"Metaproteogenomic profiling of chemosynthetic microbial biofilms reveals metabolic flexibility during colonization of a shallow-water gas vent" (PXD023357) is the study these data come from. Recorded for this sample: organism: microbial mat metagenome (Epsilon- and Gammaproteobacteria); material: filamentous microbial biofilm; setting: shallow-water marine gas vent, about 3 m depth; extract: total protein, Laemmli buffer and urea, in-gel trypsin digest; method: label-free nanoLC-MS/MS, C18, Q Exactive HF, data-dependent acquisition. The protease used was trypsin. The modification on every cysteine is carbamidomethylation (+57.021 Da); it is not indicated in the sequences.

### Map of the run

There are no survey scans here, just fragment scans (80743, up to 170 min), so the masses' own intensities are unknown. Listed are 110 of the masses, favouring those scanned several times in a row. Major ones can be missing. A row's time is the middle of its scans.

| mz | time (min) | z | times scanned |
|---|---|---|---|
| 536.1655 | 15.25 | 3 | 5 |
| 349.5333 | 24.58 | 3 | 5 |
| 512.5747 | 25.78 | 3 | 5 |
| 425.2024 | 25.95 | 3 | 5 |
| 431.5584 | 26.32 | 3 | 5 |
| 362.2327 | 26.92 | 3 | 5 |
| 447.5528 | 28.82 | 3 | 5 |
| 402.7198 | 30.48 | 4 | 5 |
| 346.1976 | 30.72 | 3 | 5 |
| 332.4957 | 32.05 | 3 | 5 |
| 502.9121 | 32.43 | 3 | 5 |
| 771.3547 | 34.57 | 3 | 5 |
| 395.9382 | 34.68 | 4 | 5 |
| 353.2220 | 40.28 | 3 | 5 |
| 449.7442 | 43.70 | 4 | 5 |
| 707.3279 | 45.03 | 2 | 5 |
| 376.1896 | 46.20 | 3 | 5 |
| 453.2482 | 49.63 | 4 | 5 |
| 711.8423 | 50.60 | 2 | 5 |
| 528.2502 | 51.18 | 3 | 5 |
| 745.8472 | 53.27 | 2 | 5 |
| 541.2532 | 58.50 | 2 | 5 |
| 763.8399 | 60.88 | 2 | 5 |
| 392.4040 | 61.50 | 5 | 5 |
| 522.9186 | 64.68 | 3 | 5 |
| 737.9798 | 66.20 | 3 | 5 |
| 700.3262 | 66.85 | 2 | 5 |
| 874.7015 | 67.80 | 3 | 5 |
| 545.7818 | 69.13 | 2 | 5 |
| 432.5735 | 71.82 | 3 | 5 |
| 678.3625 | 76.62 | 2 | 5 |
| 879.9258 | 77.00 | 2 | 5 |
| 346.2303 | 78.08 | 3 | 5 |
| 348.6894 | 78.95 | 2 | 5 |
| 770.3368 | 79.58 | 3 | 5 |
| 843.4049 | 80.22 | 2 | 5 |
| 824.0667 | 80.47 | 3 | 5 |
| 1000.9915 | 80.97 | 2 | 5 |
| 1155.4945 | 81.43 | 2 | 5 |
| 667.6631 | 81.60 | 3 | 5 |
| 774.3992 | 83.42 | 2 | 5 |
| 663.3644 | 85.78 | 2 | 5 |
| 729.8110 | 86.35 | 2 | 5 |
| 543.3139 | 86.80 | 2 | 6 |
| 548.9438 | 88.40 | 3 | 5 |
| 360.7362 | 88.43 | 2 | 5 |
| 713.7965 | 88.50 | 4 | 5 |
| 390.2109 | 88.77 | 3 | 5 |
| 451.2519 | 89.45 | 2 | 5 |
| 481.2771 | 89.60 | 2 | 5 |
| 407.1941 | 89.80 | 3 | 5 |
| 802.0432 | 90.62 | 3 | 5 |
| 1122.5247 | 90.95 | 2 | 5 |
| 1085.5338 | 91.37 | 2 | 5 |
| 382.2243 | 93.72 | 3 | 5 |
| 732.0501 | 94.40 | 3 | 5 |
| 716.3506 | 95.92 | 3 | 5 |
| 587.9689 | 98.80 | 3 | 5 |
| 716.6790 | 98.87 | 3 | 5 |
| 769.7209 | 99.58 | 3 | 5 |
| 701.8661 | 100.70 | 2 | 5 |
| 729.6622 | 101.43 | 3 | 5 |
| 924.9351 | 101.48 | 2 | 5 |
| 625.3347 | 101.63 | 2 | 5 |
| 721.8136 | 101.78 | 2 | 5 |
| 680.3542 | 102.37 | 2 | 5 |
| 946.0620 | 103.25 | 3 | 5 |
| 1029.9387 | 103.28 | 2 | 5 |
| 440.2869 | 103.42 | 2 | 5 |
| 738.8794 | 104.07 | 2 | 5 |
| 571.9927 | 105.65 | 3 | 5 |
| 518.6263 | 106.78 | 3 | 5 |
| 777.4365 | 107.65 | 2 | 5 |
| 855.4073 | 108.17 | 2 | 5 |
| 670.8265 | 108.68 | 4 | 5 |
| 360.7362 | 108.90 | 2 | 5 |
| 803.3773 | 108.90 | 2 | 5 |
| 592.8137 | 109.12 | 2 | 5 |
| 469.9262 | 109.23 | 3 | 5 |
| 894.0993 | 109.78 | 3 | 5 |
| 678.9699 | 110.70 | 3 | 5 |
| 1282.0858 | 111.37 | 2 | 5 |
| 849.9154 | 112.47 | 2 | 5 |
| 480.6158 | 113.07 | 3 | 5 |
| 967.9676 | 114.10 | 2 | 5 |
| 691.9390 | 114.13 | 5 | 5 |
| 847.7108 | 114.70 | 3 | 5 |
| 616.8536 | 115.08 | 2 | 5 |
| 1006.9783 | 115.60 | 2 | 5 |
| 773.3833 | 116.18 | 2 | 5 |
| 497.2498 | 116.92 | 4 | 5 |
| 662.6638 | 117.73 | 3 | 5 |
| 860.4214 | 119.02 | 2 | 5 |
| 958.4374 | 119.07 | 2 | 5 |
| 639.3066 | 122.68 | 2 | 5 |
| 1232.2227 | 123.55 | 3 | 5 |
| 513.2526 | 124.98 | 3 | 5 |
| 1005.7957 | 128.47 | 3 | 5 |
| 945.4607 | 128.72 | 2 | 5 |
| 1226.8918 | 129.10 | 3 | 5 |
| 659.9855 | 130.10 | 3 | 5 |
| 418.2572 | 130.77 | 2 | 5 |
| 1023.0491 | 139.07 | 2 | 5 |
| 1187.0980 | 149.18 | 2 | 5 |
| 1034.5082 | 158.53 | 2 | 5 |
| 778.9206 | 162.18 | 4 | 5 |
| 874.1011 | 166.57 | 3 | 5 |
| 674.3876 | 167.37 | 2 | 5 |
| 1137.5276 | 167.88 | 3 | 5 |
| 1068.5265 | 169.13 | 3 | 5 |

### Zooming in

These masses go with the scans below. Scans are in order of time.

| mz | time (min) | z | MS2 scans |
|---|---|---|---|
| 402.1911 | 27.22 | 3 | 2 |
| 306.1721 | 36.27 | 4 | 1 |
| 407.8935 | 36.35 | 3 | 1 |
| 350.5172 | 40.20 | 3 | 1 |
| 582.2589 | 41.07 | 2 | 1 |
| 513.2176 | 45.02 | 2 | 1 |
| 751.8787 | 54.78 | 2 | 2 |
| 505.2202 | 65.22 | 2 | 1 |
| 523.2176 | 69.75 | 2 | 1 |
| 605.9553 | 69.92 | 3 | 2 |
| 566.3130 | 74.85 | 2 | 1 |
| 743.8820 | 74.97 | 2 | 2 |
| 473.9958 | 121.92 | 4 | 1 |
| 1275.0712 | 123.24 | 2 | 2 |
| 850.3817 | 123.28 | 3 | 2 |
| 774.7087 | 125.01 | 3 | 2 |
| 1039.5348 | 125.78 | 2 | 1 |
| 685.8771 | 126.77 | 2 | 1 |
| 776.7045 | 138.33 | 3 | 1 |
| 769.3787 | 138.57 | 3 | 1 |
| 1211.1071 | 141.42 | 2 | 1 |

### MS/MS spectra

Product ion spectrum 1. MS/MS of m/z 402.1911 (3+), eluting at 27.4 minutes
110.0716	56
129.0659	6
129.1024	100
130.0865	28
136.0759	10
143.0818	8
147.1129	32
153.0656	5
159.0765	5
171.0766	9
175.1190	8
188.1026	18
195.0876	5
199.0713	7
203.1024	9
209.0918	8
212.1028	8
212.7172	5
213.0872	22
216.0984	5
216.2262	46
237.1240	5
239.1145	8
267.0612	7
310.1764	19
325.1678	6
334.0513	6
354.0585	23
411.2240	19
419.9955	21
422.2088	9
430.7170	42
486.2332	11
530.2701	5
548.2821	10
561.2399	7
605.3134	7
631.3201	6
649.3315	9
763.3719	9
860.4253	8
Putative IDs:
- NTEPNTHTYK: 0.99
Ion assignments: 110.07 (imm(H)), 129.10 (y1-H2O), 130.09 (y1-NH3), 136.08 (imm(Y)), 147.11 (y1), 188.10 (a2), 199.07 (b2-NH3), 212.10 (int(PN)), 216.10 (b2), 239.11 (int(TH)), 310.18 (y2), 325.17 (y5++), 411.22 (y3), 430.72 (y7++), 486.23 (y8-H2O++), 530.27 (y4-H2O), 548.28 (y4), 631.32 (y5-H2O), 649.33 (y5), 763.37 (y6), 860.43 (y7)

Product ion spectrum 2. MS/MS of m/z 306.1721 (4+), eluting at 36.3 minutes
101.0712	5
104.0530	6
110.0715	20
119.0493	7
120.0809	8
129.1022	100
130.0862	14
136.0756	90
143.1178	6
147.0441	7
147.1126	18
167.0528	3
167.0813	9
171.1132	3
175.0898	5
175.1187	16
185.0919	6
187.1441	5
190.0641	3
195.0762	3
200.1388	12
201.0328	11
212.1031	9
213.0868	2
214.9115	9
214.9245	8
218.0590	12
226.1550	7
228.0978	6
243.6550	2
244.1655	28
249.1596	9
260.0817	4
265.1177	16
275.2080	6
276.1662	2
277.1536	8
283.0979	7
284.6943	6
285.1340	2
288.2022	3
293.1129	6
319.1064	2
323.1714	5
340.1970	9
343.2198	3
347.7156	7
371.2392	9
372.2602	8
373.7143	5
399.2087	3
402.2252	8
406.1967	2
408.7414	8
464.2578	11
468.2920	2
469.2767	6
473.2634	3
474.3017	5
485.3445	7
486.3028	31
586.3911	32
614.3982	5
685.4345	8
Putative IDs:
- LYEMAKPNKK: 0.99
Ion assignments: 104.05 (imm(M)), 129.10 (y1-H2O), 130.09 (y1-NH3), 136.08 (imm(Y)), 147.11 (y1), 243.66 (y4++), 249.16 (a2), 275.21 (y2), 277.15 (b2), 340.20 (int(KPN)), 343.22 (y6++), 371.24 (y3-H2O), 406.20 (b3), 408.74 (y7++), 464.26 (y8-H2O++), 468.29 (y4-H2O), 469.28 (y4-NH3), 473.26 (y8++), 486.30 (y4), 614.40 (y5), 685.43 (y6)

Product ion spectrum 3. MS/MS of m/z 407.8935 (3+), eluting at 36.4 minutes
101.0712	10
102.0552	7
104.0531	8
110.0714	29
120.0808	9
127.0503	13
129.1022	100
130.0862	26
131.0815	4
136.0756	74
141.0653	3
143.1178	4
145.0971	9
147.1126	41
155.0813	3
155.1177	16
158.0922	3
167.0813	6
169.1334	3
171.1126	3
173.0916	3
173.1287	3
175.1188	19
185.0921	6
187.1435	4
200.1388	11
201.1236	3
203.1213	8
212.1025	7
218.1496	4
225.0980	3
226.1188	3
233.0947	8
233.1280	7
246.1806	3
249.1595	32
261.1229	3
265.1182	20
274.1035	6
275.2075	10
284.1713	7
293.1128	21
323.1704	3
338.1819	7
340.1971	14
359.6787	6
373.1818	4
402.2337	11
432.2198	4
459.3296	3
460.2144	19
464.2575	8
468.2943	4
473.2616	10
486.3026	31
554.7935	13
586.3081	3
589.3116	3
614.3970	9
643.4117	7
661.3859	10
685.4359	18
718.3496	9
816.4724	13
Same neutral mass as scan 2, at another charge and at about the same time. Shared peaks include scan 2's y1, y2, y4, y5, y6 and y8++.
Putative IDs:
- LYEMAKPNKK: 0.99
Ion assignments: 102.06 (imm(E)), 104.05 (imm(M)), 129.10 (y1-H2O), 130.09 (y1-NH3), 136.08 (imm(Y)), 147.11 (y1), 200.14 (int(AK)), 212.10 (int(PN)), 249.16 (a2), 265.12 (int(YE-CO)), 275.21 (y2), 293.11 (int(YE)), 340.20 (int(KPN)), 359.68 (b6-H2O++), 464.26 (y8-H2O++), 468.29 (y4-H2O), 473.26 (y8++), 486.30 (y4), 554.79 (y9++), 614.40 (y5), 685.44 (y6), 816.47 (y7)

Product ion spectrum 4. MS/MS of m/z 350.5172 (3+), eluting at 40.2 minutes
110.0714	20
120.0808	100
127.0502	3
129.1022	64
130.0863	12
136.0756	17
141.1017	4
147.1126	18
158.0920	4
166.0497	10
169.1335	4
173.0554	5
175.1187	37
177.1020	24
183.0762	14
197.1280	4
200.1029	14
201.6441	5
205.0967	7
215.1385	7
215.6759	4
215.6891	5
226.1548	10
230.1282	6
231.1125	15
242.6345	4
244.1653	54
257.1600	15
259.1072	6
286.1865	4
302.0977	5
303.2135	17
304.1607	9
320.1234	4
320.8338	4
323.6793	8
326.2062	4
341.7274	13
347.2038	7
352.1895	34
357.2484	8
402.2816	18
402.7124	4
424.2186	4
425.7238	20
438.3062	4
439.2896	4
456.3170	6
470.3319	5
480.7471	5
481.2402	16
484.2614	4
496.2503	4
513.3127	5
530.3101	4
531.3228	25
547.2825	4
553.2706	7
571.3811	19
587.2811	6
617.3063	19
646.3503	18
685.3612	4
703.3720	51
Putative IDs:
- AQFGDEVKR: 0.99
Ion assignments: 120.08 (imm(F)), 158.09 (y1-NH3), 173.06 (int(GD)), 175.12 (y1), 177.10 (int(FG-CO)), 183.08 (b2-NH3), 200.10 (b2), 201.64 (y3++), 205.10 (int(FG)), 257.16 (y4-H2O++), 286.19 (y2-NH3), 302.10 (int(GDE)), 303.21 (y2), 320.12 (int(FGD)), 323.68 (y5++), 352.19 (y6++), 402.28 (y3), 425.72 (y7++), 480.75 (y8-H2O++), 481.24 (y8-NH3++), 513.31 (y4-H2O), 531.32 (y4), 646.35 (y5), 685.36 (y6-H2O), 703.37 (y6)

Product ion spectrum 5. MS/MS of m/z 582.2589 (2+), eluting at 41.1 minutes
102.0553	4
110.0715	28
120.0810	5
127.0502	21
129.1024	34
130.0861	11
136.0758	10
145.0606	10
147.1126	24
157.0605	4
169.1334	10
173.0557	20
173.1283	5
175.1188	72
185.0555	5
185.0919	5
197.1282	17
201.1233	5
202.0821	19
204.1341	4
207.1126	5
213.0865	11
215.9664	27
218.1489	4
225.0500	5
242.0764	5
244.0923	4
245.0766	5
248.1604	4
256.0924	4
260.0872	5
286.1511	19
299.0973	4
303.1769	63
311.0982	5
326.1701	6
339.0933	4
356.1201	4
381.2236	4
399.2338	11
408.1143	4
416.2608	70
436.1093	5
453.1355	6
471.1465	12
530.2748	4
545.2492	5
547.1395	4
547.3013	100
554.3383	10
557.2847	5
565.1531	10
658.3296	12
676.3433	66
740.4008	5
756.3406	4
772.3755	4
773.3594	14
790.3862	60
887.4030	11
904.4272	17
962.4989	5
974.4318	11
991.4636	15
Putative IDs:
- GDSNNEMLQR: 0.99
Ion assignments: 102.06 (imm(E)), 145.06 (a2), 173.06 (b2), 175.12 (y1), 202.08 (int(SN)), 242.08 (b3-H2O), 244.09 (int(NE)), 260.09 (b3), 286.15 (y2-NH3), 303.18 (y2), 356.12 (b4-H2O), 399.23 (y3-NH3), 416.26 (y3), 471.15 (b5-NH3), 530.27 (y4-NH3), 547.30 (y4), 658.33 (y5-H2O), 676.34 (y5), 772.38 (y6-H2O), 773.36 (y6-NH3), 790.39 (y6), 887.40 (y7-NH3), 904.43 (y7), 974.43 (y8-NH3), 991.46 (y8)

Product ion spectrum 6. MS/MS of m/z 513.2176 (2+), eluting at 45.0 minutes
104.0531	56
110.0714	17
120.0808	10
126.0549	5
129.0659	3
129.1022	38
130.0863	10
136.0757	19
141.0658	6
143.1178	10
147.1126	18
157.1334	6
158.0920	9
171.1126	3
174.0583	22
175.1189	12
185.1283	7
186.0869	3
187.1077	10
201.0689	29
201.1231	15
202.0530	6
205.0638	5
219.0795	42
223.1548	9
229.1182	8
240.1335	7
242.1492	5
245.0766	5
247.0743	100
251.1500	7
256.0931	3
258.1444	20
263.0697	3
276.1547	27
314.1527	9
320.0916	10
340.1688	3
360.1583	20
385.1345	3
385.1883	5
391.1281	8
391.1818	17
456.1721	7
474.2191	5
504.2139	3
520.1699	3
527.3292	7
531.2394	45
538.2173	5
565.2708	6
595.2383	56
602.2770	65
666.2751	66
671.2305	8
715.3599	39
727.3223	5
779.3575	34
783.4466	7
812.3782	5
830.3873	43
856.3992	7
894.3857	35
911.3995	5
Putative IDs:
- MDLAGM[Oxidation]DEK: 0.99
Ion assignments: 104.05 (imm(M)), 129.07 (int(AG)), 129.10 (y1-H2O), 130.09 (y1-NH3), 147.11 (y1), 157.13 (int(LA-CO)), 185.13 (int(LA)), 201.12 (int(DL-CO)), 205.06 (int(GM[Oxidation])), 219.08 (a2), 229.12 (int(DL)), 242.15 (int(LAG)), 245.08 (int(DE)), 247.07 (b2), 258.14 (y2-H2O), 263.07 (int(M[Oxidation]D)), 276.15 (y2), 320.09 (int(GM[Oxidation]D)), 360.16 (b3), 391.13 (int(AGM[Oxidation]D)), 391.18 (y3), 474.22 (y4-CH4SO), 504.21 (p-H2O++), 531.24 (y5-CH4SO), 538.22 (y4), 595.24 (y5), 602.28 (y6-CH4SO), 666.28 (y6), 715.36 (y7-CH4SO), 779.36 (y7), 830.39 (y8-CH4SO), 894.39 (y8)

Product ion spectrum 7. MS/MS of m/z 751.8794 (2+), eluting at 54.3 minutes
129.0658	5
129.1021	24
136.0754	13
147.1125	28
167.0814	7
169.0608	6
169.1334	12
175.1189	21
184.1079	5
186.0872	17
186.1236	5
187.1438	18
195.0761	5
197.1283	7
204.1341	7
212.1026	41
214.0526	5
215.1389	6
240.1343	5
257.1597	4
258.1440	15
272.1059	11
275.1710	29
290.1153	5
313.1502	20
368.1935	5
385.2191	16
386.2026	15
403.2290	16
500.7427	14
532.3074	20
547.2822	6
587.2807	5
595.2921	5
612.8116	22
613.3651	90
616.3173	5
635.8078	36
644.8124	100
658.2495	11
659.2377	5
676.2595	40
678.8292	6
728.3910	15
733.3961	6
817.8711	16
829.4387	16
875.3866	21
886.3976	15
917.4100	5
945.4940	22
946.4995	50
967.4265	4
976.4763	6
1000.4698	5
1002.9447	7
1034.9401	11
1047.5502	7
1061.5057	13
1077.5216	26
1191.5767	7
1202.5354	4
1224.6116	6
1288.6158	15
Putative IDs:
- LTPNTM[Oxidation]TDPLQQK: 0.99
Ion assignments: 129.10 (y1-H2O), 147.11 (y1), 184.11 (int(PN-CO)), 187.14 (a2), 197.13 (b2-H2O), 212.10 (int(PN)), 215.14 (b2), 257.16 (y2-H2O), 258.14 (y2-NH3), 275.17 (y2), 313.15 (int(TPN)), 385.22 (y3-H2O), 386.20 (y3-NH3), 403.23 (y3), 587.28 (y10-H2O++), 612.81 (y11-CH4SO++), 613.37 (y5), 635.81 (y11-H2O++), 644.81 (y11++), 676.26 (int(PNTM[Oxidation]TD)), 728.39 (y6), 829.44 (y7), 976.48 (y8), 1077.52 (y9), 1224.61 (y11-CH4SO), 1288.62 (y11)

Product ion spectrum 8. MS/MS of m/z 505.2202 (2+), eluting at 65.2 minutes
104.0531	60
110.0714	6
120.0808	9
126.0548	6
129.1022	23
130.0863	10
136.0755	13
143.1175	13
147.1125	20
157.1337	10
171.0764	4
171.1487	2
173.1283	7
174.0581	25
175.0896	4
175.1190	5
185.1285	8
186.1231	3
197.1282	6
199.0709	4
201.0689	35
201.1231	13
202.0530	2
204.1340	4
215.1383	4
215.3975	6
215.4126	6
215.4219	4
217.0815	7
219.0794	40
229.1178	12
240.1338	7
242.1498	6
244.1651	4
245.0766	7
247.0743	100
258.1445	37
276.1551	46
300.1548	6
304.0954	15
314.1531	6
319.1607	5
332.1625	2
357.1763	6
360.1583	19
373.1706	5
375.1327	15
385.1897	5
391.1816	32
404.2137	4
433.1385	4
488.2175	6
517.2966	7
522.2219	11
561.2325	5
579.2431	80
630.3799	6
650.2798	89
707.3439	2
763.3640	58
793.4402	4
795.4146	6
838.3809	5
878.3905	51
Against scan 6, the neutral mass is about 15.99 Da lighter. Recurring here: scan 6's b2, b3, y1, y2 and y3. Moved by the same mass: scan 6's y4 to 522.22, y5 to 579.24, y6 to 650.28, y7 to 763.36, y8 to 878.39.
Putative IDs:
- MDLAGMDEK: 0.99
Ion assignments: 104.05 (imm(M)), 129.10 (y1-H2O), 130.09 (y1-NH3), 147.11 (y1), 157.13 (int(LA-CO)), 185.13 (int(LA)), 201.12 (int(DL-CO)), 217.08 (int(DE-CO)), 219.08 (a2), 229.12 (int(DL)), 242.15 (int(LAG)), 245.08 (int(DE)), 247.07 (b2), 258.14 (y2-H2O), 276.16 (y2), 300.15 (int(DLA)), 304.10 (int(GMD)), 332.16 (a3), 357.18 (int(DLAG)), 360.16 (b3), 373.17 (y3-H2O), 375.13 (int(AGMD)), 391.18 (y3), 433.14 (int(GMDE)), 488.22 (b5), 522.22 (y4), 561.23 (y5-H2O), 579.24 (y5), 650.28 (y6), 763.36 (y7), 878.39 (y8)

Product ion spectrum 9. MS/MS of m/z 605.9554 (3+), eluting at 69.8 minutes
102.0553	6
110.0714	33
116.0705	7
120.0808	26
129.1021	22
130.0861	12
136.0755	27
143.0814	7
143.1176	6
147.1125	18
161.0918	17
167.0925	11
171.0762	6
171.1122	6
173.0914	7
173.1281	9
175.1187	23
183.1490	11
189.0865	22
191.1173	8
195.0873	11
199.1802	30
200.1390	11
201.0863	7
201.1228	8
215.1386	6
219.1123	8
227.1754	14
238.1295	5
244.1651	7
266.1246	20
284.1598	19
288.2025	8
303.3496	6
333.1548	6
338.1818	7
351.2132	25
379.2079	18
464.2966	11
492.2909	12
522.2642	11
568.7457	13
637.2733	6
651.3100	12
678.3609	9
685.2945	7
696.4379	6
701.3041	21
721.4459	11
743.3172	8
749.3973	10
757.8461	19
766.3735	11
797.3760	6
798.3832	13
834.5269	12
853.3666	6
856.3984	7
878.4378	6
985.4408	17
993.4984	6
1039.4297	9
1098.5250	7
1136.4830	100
Putative IDs:
- TSIIAGHPGESDEAFER: 0.99
Ion assignments: 102.06 (imm(E)), 110.07 (imm(H)), 120.08 (imm(F)), 161.09 (a2), 167.09 (int(GH-CO)), 171.08 (b2-H2O), 173.09 (int(EA-CO)), 173.13 (int(SI-CO)), 175.12 (y1), 189.09 (b2), 191.12 (int(AF-CO)), 195.09 (int(GH)), 199.18 (int(II-CO)), 201.09 (int(EA)), 201.12 (int(SI)), 219.11 (int(AF)), 227.18 (int(II)), 266.12 (int(AGH)), 284.16 (b3-H2O), 379.21 (int(IAGH)), 522.26 (y4), 568.75 (y10++), 637.27 (y11++), 651.31 (y5), 701.30 (y13++), 757.85 (y14++), 853.37 (y7), 1039.43 (y9), 1136.48 (y10)

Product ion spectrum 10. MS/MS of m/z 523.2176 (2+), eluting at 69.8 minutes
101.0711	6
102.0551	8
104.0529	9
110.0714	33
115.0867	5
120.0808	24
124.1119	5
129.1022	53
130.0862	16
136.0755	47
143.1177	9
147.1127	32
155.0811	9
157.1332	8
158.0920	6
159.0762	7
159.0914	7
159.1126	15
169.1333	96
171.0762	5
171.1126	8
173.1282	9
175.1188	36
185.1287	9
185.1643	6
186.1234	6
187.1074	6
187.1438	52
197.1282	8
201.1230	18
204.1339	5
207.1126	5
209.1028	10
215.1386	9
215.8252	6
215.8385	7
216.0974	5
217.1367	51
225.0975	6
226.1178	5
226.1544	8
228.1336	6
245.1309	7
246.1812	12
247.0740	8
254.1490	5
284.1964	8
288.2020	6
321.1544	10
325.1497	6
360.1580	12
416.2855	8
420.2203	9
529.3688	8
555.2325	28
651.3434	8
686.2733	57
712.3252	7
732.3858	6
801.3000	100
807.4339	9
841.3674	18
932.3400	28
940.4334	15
Putative IDs:
- LMDMGCYR: 0.98
Ion assignments: 104.05 (imm(M)), 136.08 (imm(Y)), 158.09 (y1-NH3), 175.12 (y1), 217.14 (a2), 245.13 (b2), 321.15 (y2-NH3), 360.16 (b3), 555.23 (y4), 686.27 (y5), 801.30 (y6), 932.34 (y7)

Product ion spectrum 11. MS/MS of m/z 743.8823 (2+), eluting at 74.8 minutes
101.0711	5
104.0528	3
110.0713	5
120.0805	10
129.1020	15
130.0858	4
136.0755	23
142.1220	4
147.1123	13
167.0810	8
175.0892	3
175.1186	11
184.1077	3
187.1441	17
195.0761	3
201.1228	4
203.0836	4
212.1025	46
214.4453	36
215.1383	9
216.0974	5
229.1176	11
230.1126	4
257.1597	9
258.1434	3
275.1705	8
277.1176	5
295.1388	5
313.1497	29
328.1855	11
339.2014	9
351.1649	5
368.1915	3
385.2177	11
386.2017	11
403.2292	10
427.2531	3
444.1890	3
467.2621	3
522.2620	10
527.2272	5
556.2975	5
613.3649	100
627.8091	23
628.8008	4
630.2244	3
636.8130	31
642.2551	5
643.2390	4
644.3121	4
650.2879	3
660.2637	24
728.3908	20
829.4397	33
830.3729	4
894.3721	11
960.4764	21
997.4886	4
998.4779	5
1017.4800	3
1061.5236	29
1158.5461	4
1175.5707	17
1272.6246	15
Relative to scan 7, this peptide measures about 15.99 Da lighter. The peaks in common include scan 7's b2, y1, y2, y3, y5, y6 and y7. Moved by the same mass, divided by the ion's charge: that scan's y8 to 960.48, y9 to 1061.52, y11 to 1272.62, y11++ to 636.81.
Putative IDs:
- LTPNTMTDPLQQK: 0.99
Ion assignments: 101.07 (imm(Q)), 104.05 (imm(M)), 129.10 (y1-H2O), 130.09 (y1-NH3), 147.11 (y1), 184.11 (int(PN-CO)), 187.14 (a2), 212.10 (int(PN)), 215.14 (b2), 216.10 (int(NT)), 257.16 (y2-H2O), 258.14 (y2-NH3), 275.17 (y2), 295.14 (int(TPN-H2O)), 313.15 (int(TPN)), 339.20 (int(PLQ)), 385.22 (y3-H2O), 386.20 (y3-NH3), 403.23 (y3), 444.19 (int(PNTM)), 467.26 (int(PLQQ)), 522.26 (y9-H2O++), 613.36 (y5), 627.81 (y11-H2O++), 636.81 (y11++), 660.26 (int(PNTMTD)), 728.39 (y6), 829.44 (y7), 960.48 (y8), 1061.52 (y9), 1158.55 (y10-NH3), 1175.57 (y10), 1272.62 (y11)

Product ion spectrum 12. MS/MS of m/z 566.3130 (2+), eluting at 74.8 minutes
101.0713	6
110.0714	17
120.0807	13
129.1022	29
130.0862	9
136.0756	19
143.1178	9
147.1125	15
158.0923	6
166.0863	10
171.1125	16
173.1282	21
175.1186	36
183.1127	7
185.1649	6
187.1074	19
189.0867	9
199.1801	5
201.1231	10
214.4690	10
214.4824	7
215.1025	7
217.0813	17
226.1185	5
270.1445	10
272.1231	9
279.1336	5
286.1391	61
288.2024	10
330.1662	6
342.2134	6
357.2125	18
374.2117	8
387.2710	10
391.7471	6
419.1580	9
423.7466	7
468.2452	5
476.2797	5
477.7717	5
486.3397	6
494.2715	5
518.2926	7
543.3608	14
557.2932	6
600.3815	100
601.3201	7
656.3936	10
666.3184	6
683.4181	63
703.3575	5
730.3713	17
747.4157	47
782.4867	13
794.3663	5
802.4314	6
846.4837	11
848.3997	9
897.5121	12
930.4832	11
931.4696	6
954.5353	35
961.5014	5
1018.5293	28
Putative IDs:
- LGDVM[Oxidation]GGVVIR: 0.99
Ion assignments: 143.12 (a2), 158.09 (y1-NH3), 171.11 (b2), 175.12 (y1), 187.11 (int(DV-CO)), 215.10 (int(DV)), 272.12 (int(GDV)), 286.14 (b3), 288.20 (y2), 342.21 (y7-CH4SO++), 374.21 (y7++), 387.27 (y3), 391.75 (y8-CH4SO++), 419.16 (int(GDVM[Oxidation])), 423.75 (y8++), 468.25 (b5-CH4SO), 486.34 (y4), 543.36 (y5), 600.38 (y6), 683.42 (y7-CH4SO), 747.42 (y7), 782.49 (y8-CH4SO), 846.48 (y8), 897.51 (y9-CH4SO), 954.54 (y10-CH4SO), 1018.53 (y10)

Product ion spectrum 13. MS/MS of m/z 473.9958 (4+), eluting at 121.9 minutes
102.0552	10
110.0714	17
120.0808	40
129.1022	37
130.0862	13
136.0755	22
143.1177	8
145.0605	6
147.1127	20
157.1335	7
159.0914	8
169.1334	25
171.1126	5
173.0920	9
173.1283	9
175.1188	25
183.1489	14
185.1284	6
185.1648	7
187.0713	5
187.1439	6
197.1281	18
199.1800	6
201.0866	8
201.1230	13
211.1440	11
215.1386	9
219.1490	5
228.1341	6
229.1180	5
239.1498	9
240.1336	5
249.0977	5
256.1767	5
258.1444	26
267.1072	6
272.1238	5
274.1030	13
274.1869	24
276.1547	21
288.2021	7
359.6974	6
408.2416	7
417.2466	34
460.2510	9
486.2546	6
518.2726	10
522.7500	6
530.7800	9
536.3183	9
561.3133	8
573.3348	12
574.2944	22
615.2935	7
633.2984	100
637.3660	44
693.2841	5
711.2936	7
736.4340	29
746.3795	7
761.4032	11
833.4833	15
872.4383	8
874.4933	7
Putative IDs:
- VRFDDISGEIKELDEK: 0.99
Ion assignments: 102.06 (imm(E)), 120.08 (b2-NH3++), 129.10 (y1-H2O), 130.09 (y1-NH3), 147.11 (y1), 239.15 (b2-NH3), 256.18 (b2), 258.14 (y2-H2O), 274.10 (int(SGE)), 276.15 (y2), 486.25 (y4-H2O), 518.27 (b4), 530.78 (y9++), 574.29 (y10++), 615.29 (b5-H2O), 633.30 (b5), 746.38 (b6), 761.40 (y6), 874.49 (y7)

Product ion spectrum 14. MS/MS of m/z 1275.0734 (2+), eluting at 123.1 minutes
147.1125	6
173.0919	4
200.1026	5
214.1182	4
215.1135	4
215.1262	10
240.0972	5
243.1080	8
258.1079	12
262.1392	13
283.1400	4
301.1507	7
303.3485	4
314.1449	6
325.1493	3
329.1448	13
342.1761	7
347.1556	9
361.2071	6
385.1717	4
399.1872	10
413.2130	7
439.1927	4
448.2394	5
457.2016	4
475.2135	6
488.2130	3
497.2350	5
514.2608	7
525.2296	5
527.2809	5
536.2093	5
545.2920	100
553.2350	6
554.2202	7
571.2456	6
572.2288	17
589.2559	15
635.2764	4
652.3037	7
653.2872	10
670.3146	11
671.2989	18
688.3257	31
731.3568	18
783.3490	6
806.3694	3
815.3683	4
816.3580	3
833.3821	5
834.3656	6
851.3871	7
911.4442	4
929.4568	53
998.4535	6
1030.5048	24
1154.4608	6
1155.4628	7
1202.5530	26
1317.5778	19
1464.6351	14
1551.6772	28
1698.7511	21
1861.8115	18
Putative IDs:
- SSTAQNVYFSFDGDTPTGEPSVDK: 0.99
Ion assignments: 147.11 (y1), 173.09 (int(TA)), 200.10 (int(AQ)), 214.12 (int(NV)), 215.11 (int(QN-CO)), 243.11 (int(QN)), 258.11 (b3-H2O), 262.14 (y2), 283.14 (int(TAQ-H2O)), 301.15 (int(TAQ)), 314.14 (int(AQN)), 329.14 (b4-H2O), 342.18 (int(QNV)), 347.16 (b4), 361.21 (y3), 385.17 (int(PTGE)), 399.19 (int(PSVD)), 413.21 (int(AQNV)), 448.24 (y4), 457.20 (b5-H2O), 475.21 (b5), 497.24 (int(VYFS)), 527.28 (y5-H2O), 545.29 (y5), 571.25 (b6-H2O), 572.23 (b6-NH3), 589.26 (b6), 670.31 (b7-H2O), 671.30 (b7-NH3), 688.33 (b7), 731.36 (y7), 833.38 (b8-H2O), 834.37 (b8-NH3), 851.39 (b8), 911.44 (y9-H2O), 929.46 (y9), 998.45 (b9), 1030.50 (y10), 1202.55 (y12), 1317.58 (y13), 1464.64 (y14), 1551.68 (y15), 1698.75 (y16), 1861.81 (y17)

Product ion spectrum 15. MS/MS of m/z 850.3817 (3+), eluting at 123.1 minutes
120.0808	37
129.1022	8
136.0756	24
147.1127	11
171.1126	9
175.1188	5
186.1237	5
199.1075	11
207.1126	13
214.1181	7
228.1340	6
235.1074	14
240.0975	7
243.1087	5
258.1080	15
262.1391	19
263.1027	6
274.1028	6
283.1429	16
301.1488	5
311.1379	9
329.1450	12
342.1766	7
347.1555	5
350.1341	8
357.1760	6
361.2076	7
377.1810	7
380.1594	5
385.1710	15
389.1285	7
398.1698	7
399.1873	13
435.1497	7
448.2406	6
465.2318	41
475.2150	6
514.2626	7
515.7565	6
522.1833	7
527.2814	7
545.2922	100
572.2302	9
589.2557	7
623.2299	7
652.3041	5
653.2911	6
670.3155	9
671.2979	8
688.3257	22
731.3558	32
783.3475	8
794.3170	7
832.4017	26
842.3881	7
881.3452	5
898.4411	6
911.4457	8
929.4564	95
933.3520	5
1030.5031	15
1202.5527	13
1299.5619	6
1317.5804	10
Same neutral mass as scan 14, at another charge and at about the same time. The peaks in common include scan 14's y3, y4, y5, y7, y9, y10, y12 and y13.
Putative IDs:
- SSTAQNVYFSFDGDTPTGEPSVDK: 0.99
Ion assignments: 120.08 (imm(F)), 129.10 (y1-H2O), 136.08 (imm(Y)), 147.11 (y1), 171.11 (int(TP-CO)), 186.12 (int(NV-CO)), 199.11 (int(TP)), 207.11 (int(FS-CO)), 214.12 (int(NV)), 235.11 (int(FS)), 243.11 (int(QN)), 258.11 (b3-H2O), 262.14 (y2), 263.10 (int(FD)), 274.10 (int(GDT)), 283.14 (int(YF-CO)), 301.15 (int(TAQ)), 311.14 (int(YF)), 329.15 (b4-H2O), 342.18 (int(QNV)), 347.16 (b4), 350.13 (int(SFD)), 357.18 (y7-H2O++), 361.21 (y3), 377.18 (int(NVY)), 380.16 (int(YFS-H2O)), 385.17 (int(PTGE)), 389.13 (int(DGDT)), 398.17 (int(YFS)), 399.19 (int(PSVD)), 435.15 (int(FDGD)), 448.24 (y4), 465.23 (y9++), 475.22 (b5), 515.76 (y10++), 527.28 (y5-H2O), 545.29 (y5), 572.23 (b6-NH3), 589.26 (b6), 670.32 (b7-H2O), 671.30 (b7-NH3), 688.33 (b7), 731.36 (y7), 832.40 (y8), 911.45 (y9-H2O), 929.46 (y9), 1030.50 (y10), 1202.55 (y12), 1299.56 (y13-H2O), 1317.58 (y13)

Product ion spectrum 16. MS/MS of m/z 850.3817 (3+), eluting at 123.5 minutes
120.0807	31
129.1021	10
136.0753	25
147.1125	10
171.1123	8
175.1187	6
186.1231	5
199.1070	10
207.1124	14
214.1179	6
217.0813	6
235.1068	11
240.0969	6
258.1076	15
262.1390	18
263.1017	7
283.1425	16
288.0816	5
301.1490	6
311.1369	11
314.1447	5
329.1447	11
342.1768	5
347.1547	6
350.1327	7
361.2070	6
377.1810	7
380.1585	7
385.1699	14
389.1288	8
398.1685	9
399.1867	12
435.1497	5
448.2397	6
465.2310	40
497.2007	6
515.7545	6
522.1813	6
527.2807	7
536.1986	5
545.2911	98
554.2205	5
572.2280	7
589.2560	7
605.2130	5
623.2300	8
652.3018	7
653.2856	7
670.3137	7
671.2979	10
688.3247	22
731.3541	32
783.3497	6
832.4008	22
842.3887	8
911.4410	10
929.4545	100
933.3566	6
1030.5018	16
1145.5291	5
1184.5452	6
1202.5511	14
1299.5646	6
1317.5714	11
Same precursor as scan 15 and at about the same time. The peaks in common include scan 15's y7, y8, y9, y9++, y10, y10++, y12 and y13.
Putative IDs:
- SSTAQNVYFSFDGDTPTGEPSVDK: 0.99
Ion assignments: 120.08 (imm(F)), 129.10 (y1-H2O), 136.08 (imm(Y)), 147.11 (y1), 171.11 (int(TP-CO)), 186.12 (int(NV-CO)), 199.11 (int(TP)), 207.11 (int(FS-CO)), 214.12 (int(NV)), 217.08 (int(DT)), 235.11 (int(FS)), 258.11 (b3-H2O), 262.14 (y2), 263.10 (int(FD)), 283.14 (int(YF-CO)), 288.08 (int(DGD)), 301.15 (int(TAQ)), 311.14 (int(YF)), 314.14 (int(AQN)), 329.14 (b4-H2O), 342.18 (int(QNV)), 347.15 (b4), 350.13 (int(SFD)), 361.21 (y3), 377.18 (int(NVY)), 380.16 (int(YFS-H2O)), 385.17 (int(PTGE)), 389.13 (int(DGDT)), 398.17 (int(YFS)), 399.19 (int(PSVD)), 435.15 (int(FDGD)), 448.24 (y4), 465.23 (y9++), 497.20 (int(FSFD)), 515.75 (y10++), 527.28 (y5-H2O), 545.29 (y5), 572.23 (b6-NH3), 589.26 (b6), 670.31 (b7-H2O), 671.30 (b7-NH3), 688.32 (b7), 731.35 (y7), 832.40 (y8), 911.44 (y9-H2O), 929.45 (y9), 1030.50 (y10), 1145.53 (y11), 1184.55 (y12-H2O), 1202.55 (y12), 1299.56 (y13-H2O), 1317.57 (y13)

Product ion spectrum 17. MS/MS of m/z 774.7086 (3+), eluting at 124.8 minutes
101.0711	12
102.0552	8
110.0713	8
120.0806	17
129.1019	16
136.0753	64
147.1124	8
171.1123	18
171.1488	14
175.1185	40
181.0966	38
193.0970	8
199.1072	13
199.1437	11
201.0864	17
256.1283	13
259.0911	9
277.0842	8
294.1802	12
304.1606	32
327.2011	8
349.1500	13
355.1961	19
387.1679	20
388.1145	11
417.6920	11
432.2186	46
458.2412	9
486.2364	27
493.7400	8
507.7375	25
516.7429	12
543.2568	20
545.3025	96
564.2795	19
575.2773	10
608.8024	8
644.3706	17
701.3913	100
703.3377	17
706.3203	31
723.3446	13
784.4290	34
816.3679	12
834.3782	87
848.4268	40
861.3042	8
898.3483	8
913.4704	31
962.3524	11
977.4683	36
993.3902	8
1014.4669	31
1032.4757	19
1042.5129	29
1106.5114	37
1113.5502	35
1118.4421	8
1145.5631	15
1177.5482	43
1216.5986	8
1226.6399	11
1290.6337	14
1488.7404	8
Putative IDs:
- MPSAVGYQPTLAEEM[Oxidation]GVLQER: 0.98
Ion assignments: 101.07 (imm(Q)), 102.06 (imm(E)), 136.08 (imm(Y)), 171.11 (int(AV)), 175.12 (y1), 181.10 (int(PT-H2O)), 199.11 (int(PT)), 201.09 (int(AE)), 256.13 (int(PSA)), 259.09 (int(EE)), 277.08 (int(EM[Oxidation])), 304.16 (y2), 349.15 (int(GYQ)), 355.20 (int(PSAV)), 387.17 (b4), 432.22 (y3), 458.24 (a5), 486.24 (b5), 543.26 (b6), 545.30 (y4), 575.28 (int(PSAVGY)), 644.37 (y5), 701.39 (y6), 706.32 (b7), 784.43 (y7-CH4SO), 816.37 (b8-H2O), 834.38 (b8), 848.43 (y7), 913.47 (y8-CH4SO), 977.47 (y8), 1014.47 (b10-H2O), 1032.48 (b10), 1042.51 (y9-CH4SO), 1106.51 (y9), 1113.55 (y10-CH4SO), 1145.56 (b11), 1177.55 (y10), 1216.60 (b12), 1226.64 (y11-CH4SO), 1290.63 (y11), 1488.74 (y13)

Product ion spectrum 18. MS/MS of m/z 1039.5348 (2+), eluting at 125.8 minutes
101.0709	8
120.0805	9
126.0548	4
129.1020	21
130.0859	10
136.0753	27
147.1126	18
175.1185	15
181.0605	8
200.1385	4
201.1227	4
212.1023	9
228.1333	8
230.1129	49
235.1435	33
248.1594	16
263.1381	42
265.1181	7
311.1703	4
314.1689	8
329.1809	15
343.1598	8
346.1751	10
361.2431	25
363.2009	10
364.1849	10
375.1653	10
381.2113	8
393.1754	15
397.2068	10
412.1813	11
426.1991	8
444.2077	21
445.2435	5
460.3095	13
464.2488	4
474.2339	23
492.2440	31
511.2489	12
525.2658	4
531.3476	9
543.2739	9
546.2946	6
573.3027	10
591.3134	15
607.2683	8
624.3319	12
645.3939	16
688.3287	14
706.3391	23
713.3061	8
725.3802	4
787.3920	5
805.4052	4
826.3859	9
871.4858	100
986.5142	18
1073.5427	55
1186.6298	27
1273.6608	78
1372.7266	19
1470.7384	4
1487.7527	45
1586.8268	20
Putative IDs:
- VYTQVDVSLSDPENAVLTK: 0.99
Ion assignments: 101.07 (imm(Q)), 129.10 (y1-H2O), 130.09 (y1-NH3), 136.08 (imm(Y)), 147.11 (y1), 200.14 (int(QV-CO)), 201.12 (int(SL)), 212.10 (int(TQ-H2O)), 228.13 (int(QV)), 230.11 (int(TQ)), 235.14 (a2), 248.16 (y2), 263.14 (b2), 265.12 (int(YT)), 311.17 (int(TQV-H2O)), 314.17 (int(VDV)), 329.18 (int(TQV)), 343.16 (int(QVD)), 346.18 (b3-H2O), 361.24 (y3), 364.18 (b3), 375.17 (int(YTQ-H2O)), 393.18 (int(YTQ)), 412.18 (int(PENA)), 444.21 (int(TQVD)), 460.31 (y4), 464.25 (a4), 474.23 (b4-H2O), 492.24 (b4), 511.25 (int(PENAV)), 531.35 (y5), 573.30 (b5-H2O), 591.31 (b5), 624.33 (int(PENAVL)), 645.39 (y6), 688.33 (b6-H2O), 706.34 (b6), 787.39 (b7-H2O), 805.41 (b7), 871.49 (y8), 986.51 (y9), 1073.54 (y10), 1186.63 (y11), 1273.66 (y12), 1372.73 (y13), 1470.74 (y14-NH3), 1487.75 (y14), 1586.83 (y15)

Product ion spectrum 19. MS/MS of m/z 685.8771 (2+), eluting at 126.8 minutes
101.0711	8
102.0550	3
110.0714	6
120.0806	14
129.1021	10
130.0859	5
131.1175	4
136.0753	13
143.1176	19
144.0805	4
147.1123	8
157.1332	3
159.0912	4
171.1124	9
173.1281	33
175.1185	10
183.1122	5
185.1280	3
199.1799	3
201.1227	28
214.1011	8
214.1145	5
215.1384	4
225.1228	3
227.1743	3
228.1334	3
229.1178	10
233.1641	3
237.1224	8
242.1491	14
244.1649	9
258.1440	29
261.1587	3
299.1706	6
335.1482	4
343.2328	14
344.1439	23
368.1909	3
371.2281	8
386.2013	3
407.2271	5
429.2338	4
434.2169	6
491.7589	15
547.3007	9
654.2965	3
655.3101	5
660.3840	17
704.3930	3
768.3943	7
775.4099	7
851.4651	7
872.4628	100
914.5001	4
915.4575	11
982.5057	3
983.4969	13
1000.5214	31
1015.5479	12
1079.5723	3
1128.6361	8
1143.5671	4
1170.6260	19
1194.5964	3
Putative IDs:
- SIGLQPDILVCR: 0.99
Ion assignments: 101.07 (imm(Q)), 143.12 (int(IG-CO)), 171.11 (int(IG)), 173.13 (a2), 175.12 (y1), 183.11 (b2-H2O), 199.18 (int(IL-CO)), 201.12 (b2), 227.17 (int(IL)), 229.12 (int(DI)), 242.15 (int(LQ)), 258.14 (b3), 299.17 (int(GLQ)), 335.15 (y2), 343.23 (a4), 371.23 (b4), 434.22 (y3), 491.76 (y8-H2O++), 547.30 (y4), 660.38 (y5), 775.41 (y6), 872.46 (y7), 982.51 (y8-H2O), 983.50 (y8-NH3), 1000.52 (y8), 1170.63 (y10)

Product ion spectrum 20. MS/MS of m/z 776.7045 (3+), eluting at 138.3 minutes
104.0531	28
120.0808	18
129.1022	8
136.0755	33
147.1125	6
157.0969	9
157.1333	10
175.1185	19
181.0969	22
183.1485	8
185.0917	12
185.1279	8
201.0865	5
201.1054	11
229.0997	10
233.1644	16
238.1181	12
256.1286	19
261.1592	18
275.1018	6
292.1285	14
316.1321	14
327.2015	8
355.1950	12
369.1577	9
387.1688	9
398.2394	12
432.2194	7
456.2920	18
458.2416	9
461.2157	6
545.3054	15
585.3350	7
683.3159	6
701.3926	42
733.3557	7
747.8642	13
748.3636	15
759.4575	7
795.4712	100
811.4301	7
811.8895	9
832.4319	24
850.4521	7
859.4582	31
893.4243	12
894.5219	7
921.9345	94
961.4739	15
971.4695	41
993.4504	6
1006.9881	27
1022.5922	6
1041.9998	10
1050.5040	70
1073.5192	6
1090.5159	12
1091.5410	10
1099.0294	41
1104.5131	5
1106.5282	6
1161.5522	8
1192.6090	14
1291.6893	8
Against scan 17, this peptide measures about 5.99 Da heavier. The peaks in common include that scan's b4, y1, y3, y4 and y6.
Putative IDs:
- MPSAVGYQPTLAEEMGVLQER + a sodium ion in place of a proton (+21.982 Da) (site open): 0.90
Ion assignments: 104.05 (imm(M)), 129.10 (int(VG-CO)), 136.08 (imm(Y)), 157.10 (int(VG)), 157.13 (int(LA-CO)), 175.12 (y1), 185.09 (int(PS)), 185.13 (int(LA)), 201.11 (a2), 229.10 (b2), 238.12 (int(PSA-H2O)), 256.13 (int(PSA)), 292.13 (int(YQ)), 316.13 (b3), 355.20 (int(PSAV)), 369.16 (b4-H2O), 387.17 (b4), 398.24 (int(GVLQ)), 432.22 (y3), 545.31 (y4), 701.39 (y6), 747.86 (y13++), 748.36 (y13++ isotope), 811.89 (y14++), 832.43 (y7), 893.42 (y15++), 921.93 (y16++), 961.47 (y8), 971.47 (y17++), 1006.99 (y18++), 1042.00 (y19-NH3++), 1050.50 (y19++), 1090.52 (y20-NH3++), 1099.03 (y20++)

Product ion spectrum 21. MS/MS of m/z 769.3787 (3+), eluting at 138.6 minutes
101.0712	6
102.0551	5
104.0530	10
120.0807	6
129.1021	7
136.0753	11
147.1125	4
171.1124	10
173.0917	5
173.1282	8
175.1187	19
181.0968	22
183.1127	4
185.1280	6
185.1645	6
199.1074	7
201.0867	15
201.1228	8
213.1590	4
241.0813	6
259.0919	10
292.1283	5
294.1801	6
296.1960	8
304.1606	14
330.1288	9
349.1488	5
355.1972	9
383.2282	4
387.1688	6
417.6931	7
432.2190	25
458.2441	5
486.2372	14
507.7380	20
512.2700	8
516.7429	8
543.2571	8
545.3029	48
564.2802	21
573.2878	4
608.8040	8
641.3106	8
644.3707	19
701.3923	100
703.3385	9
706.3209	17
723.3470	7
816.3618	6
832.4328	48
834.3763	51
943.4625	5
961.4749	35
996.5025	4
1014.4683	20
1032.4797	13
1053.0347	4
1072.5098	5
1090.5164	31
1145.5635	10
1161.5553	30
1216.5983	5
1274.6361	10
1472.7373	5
Relative to scan 17, the neutral mass is about 15.99 Da lighter. The peaks in common include scan 17's b11, b12, y1, y2, y3, y4, y5 and y6. Shifted by that mass: scan 17's y7 to 832.43, y8 to 961.47, y9 to 1090.52, y10 to 1161.56, y11 to 1274.64.
Putative IDs:
- MPSAVGYQPTLAEEMGVLQER: 0.95
Ion assignments: 101.07 (imm(Q)), 102.06 (imm(E)), 104.05 (imm(M)), 136.08 (imm(Y)), 171.11 (int(AV)), 173.09 (int(AE-CO)), 175.12 (y1), 181.10 (int(PT-H2O)), 185.13 (int(LA)), 185.16 (int(VL-CO)), 199.11 (int(PT)), 201.09 (int(AE)), 213.16 (int(VL)), 241.08 (int(EE-H2O)), 259.09 (int(EE)), 292.13 (int(YQ)), 304.16 (y2), 330.13 (int(AEE)), 349.15 (int(GYQ)), 355.20 (int(PSAV)), 383.23 (int(PTLA)), 387.17 (b4), 432.22 (y3), 458.24 (a5), 486.24 (b5), 512.27 (int(PTLAE)), 543.26 (b6), 545.30 (y4), 641.31 (int(PTLAEE)), 644.37 (y5), 701.39 (y6), 706.32 (b7), 816.36 (b8-H2O), 832.43 (y7), 834.38 (b8), 943.46 (y8-H2O), 961.47 (y8), 1014.47 (b10-H2O), 1032.48 (b10), 1072.51 (y9-H2O), 1090.52 (y9), 1145.56 (b11), 1161.56 (y10), 1216.60 (b12), 1274.64 (y11), 1472.74 (y13)

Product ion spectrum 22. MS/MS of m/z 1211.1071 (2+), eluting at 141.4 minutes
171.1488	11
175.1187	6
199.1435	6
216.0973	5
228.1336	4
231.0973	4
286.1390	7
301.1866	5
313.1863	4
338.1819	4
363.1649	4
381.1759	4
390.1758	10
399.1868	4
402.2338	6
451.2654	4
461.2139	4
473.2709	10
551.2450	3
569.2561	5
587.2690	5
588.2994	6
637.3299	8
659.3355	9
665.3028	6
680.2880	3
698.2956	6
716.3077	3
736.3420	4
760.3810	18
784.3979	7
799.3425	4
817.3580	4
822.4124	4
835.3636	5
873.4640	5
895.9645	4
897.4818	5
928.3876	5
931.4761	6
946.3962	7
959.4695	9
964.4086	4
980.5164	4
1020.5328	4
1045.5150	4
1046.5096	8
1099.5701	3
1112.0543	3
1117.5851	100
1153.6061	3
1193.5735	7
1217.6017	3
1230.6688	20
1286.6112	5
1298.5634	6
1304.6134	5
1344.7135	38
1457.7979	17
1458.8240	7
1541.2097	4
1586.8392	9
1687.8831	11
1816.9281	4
Putative IDs:
- ELSSSTETEINLPFITADATGPK: 0.99
Ion assignments: 228.13 (int(IN)), 231.10 (int(TE)), 301.19 (y3), 399.19 (b4-H2O), 402.23 (y4), 473.27 (y5), 587.27 (b6-H2O), 588.30 (y6), 659.34 (y7), 716.31 (b7-H2O), 760.38 (y8), 817.36 (b8-H2O), 835.36 (b8), 873.46 (y9), 946.40 (b9-H2O), 964.41 (b9), 1020.53 (y10), 1099.57 (y11-H2O), 1117.59 (y11), 1230.67 (y12), 1286.61 (b12-H2O), 1304.61 (b12), 1344.71 (y13), 1457.80 (y14), 1586.84 (y15), 1687.88 (y16), 1816.93 (y17)

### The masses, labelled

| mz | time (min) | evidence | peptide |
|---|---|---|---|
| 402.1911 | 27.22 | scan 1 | NTEPNTHTYK |
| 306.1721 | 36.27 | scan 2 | LYEMAKPNKK |
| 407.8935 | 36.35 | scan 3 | LYEMAKPNKK |
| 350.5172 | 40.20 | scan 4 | AQFGDEVKR |
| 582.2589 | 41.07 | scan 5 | GDSNNEMLQR |
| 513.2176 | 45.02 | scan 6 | MDLAGM[Oxidation]DEK |
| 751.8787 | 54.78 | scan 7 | LTPNTM[Oxidation]TDPLQQK |
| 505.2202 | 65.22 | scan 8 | MDLAGMDEK |
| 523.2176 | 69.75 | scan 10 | LMDMGCYR |
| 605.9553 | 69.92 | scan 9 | TSIIAGHPGESDEAFER |
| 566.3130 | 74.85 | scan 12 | LGDVM[Oxidation]GGVVIR |
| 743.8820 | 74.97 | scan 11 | LTPNTMTDPLQQK |
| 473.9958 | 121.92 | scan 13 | VRFDDISGEIKELDEK |
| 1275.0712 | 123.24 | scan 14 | SSTAQNVYFSFDGDTPTGEPSVDK |
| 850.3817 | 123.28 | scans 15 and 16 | SSTAQNVYFSFDGDTPTGEPSVDK |
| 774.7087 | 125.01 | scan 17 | MPSAVGYQPTLAEEM[Oxidation]GVLQER |
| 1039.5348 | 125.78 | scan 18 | VYTQVDVSLSDPENAVLTK |
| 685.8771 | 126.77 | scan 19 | SIGLQPDILVCR |
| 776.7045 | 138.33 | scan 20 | MPSAVGYQPTLAEEMGVLQER with a sodium ion in place of a proton (+21.982 Da) (unlocalised) |
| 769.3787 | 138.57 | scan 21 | MPSAVGYQPTLAEEMGVLQER |
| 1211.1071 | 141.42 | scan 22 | ELSSSTETEINLPFITADATGPK |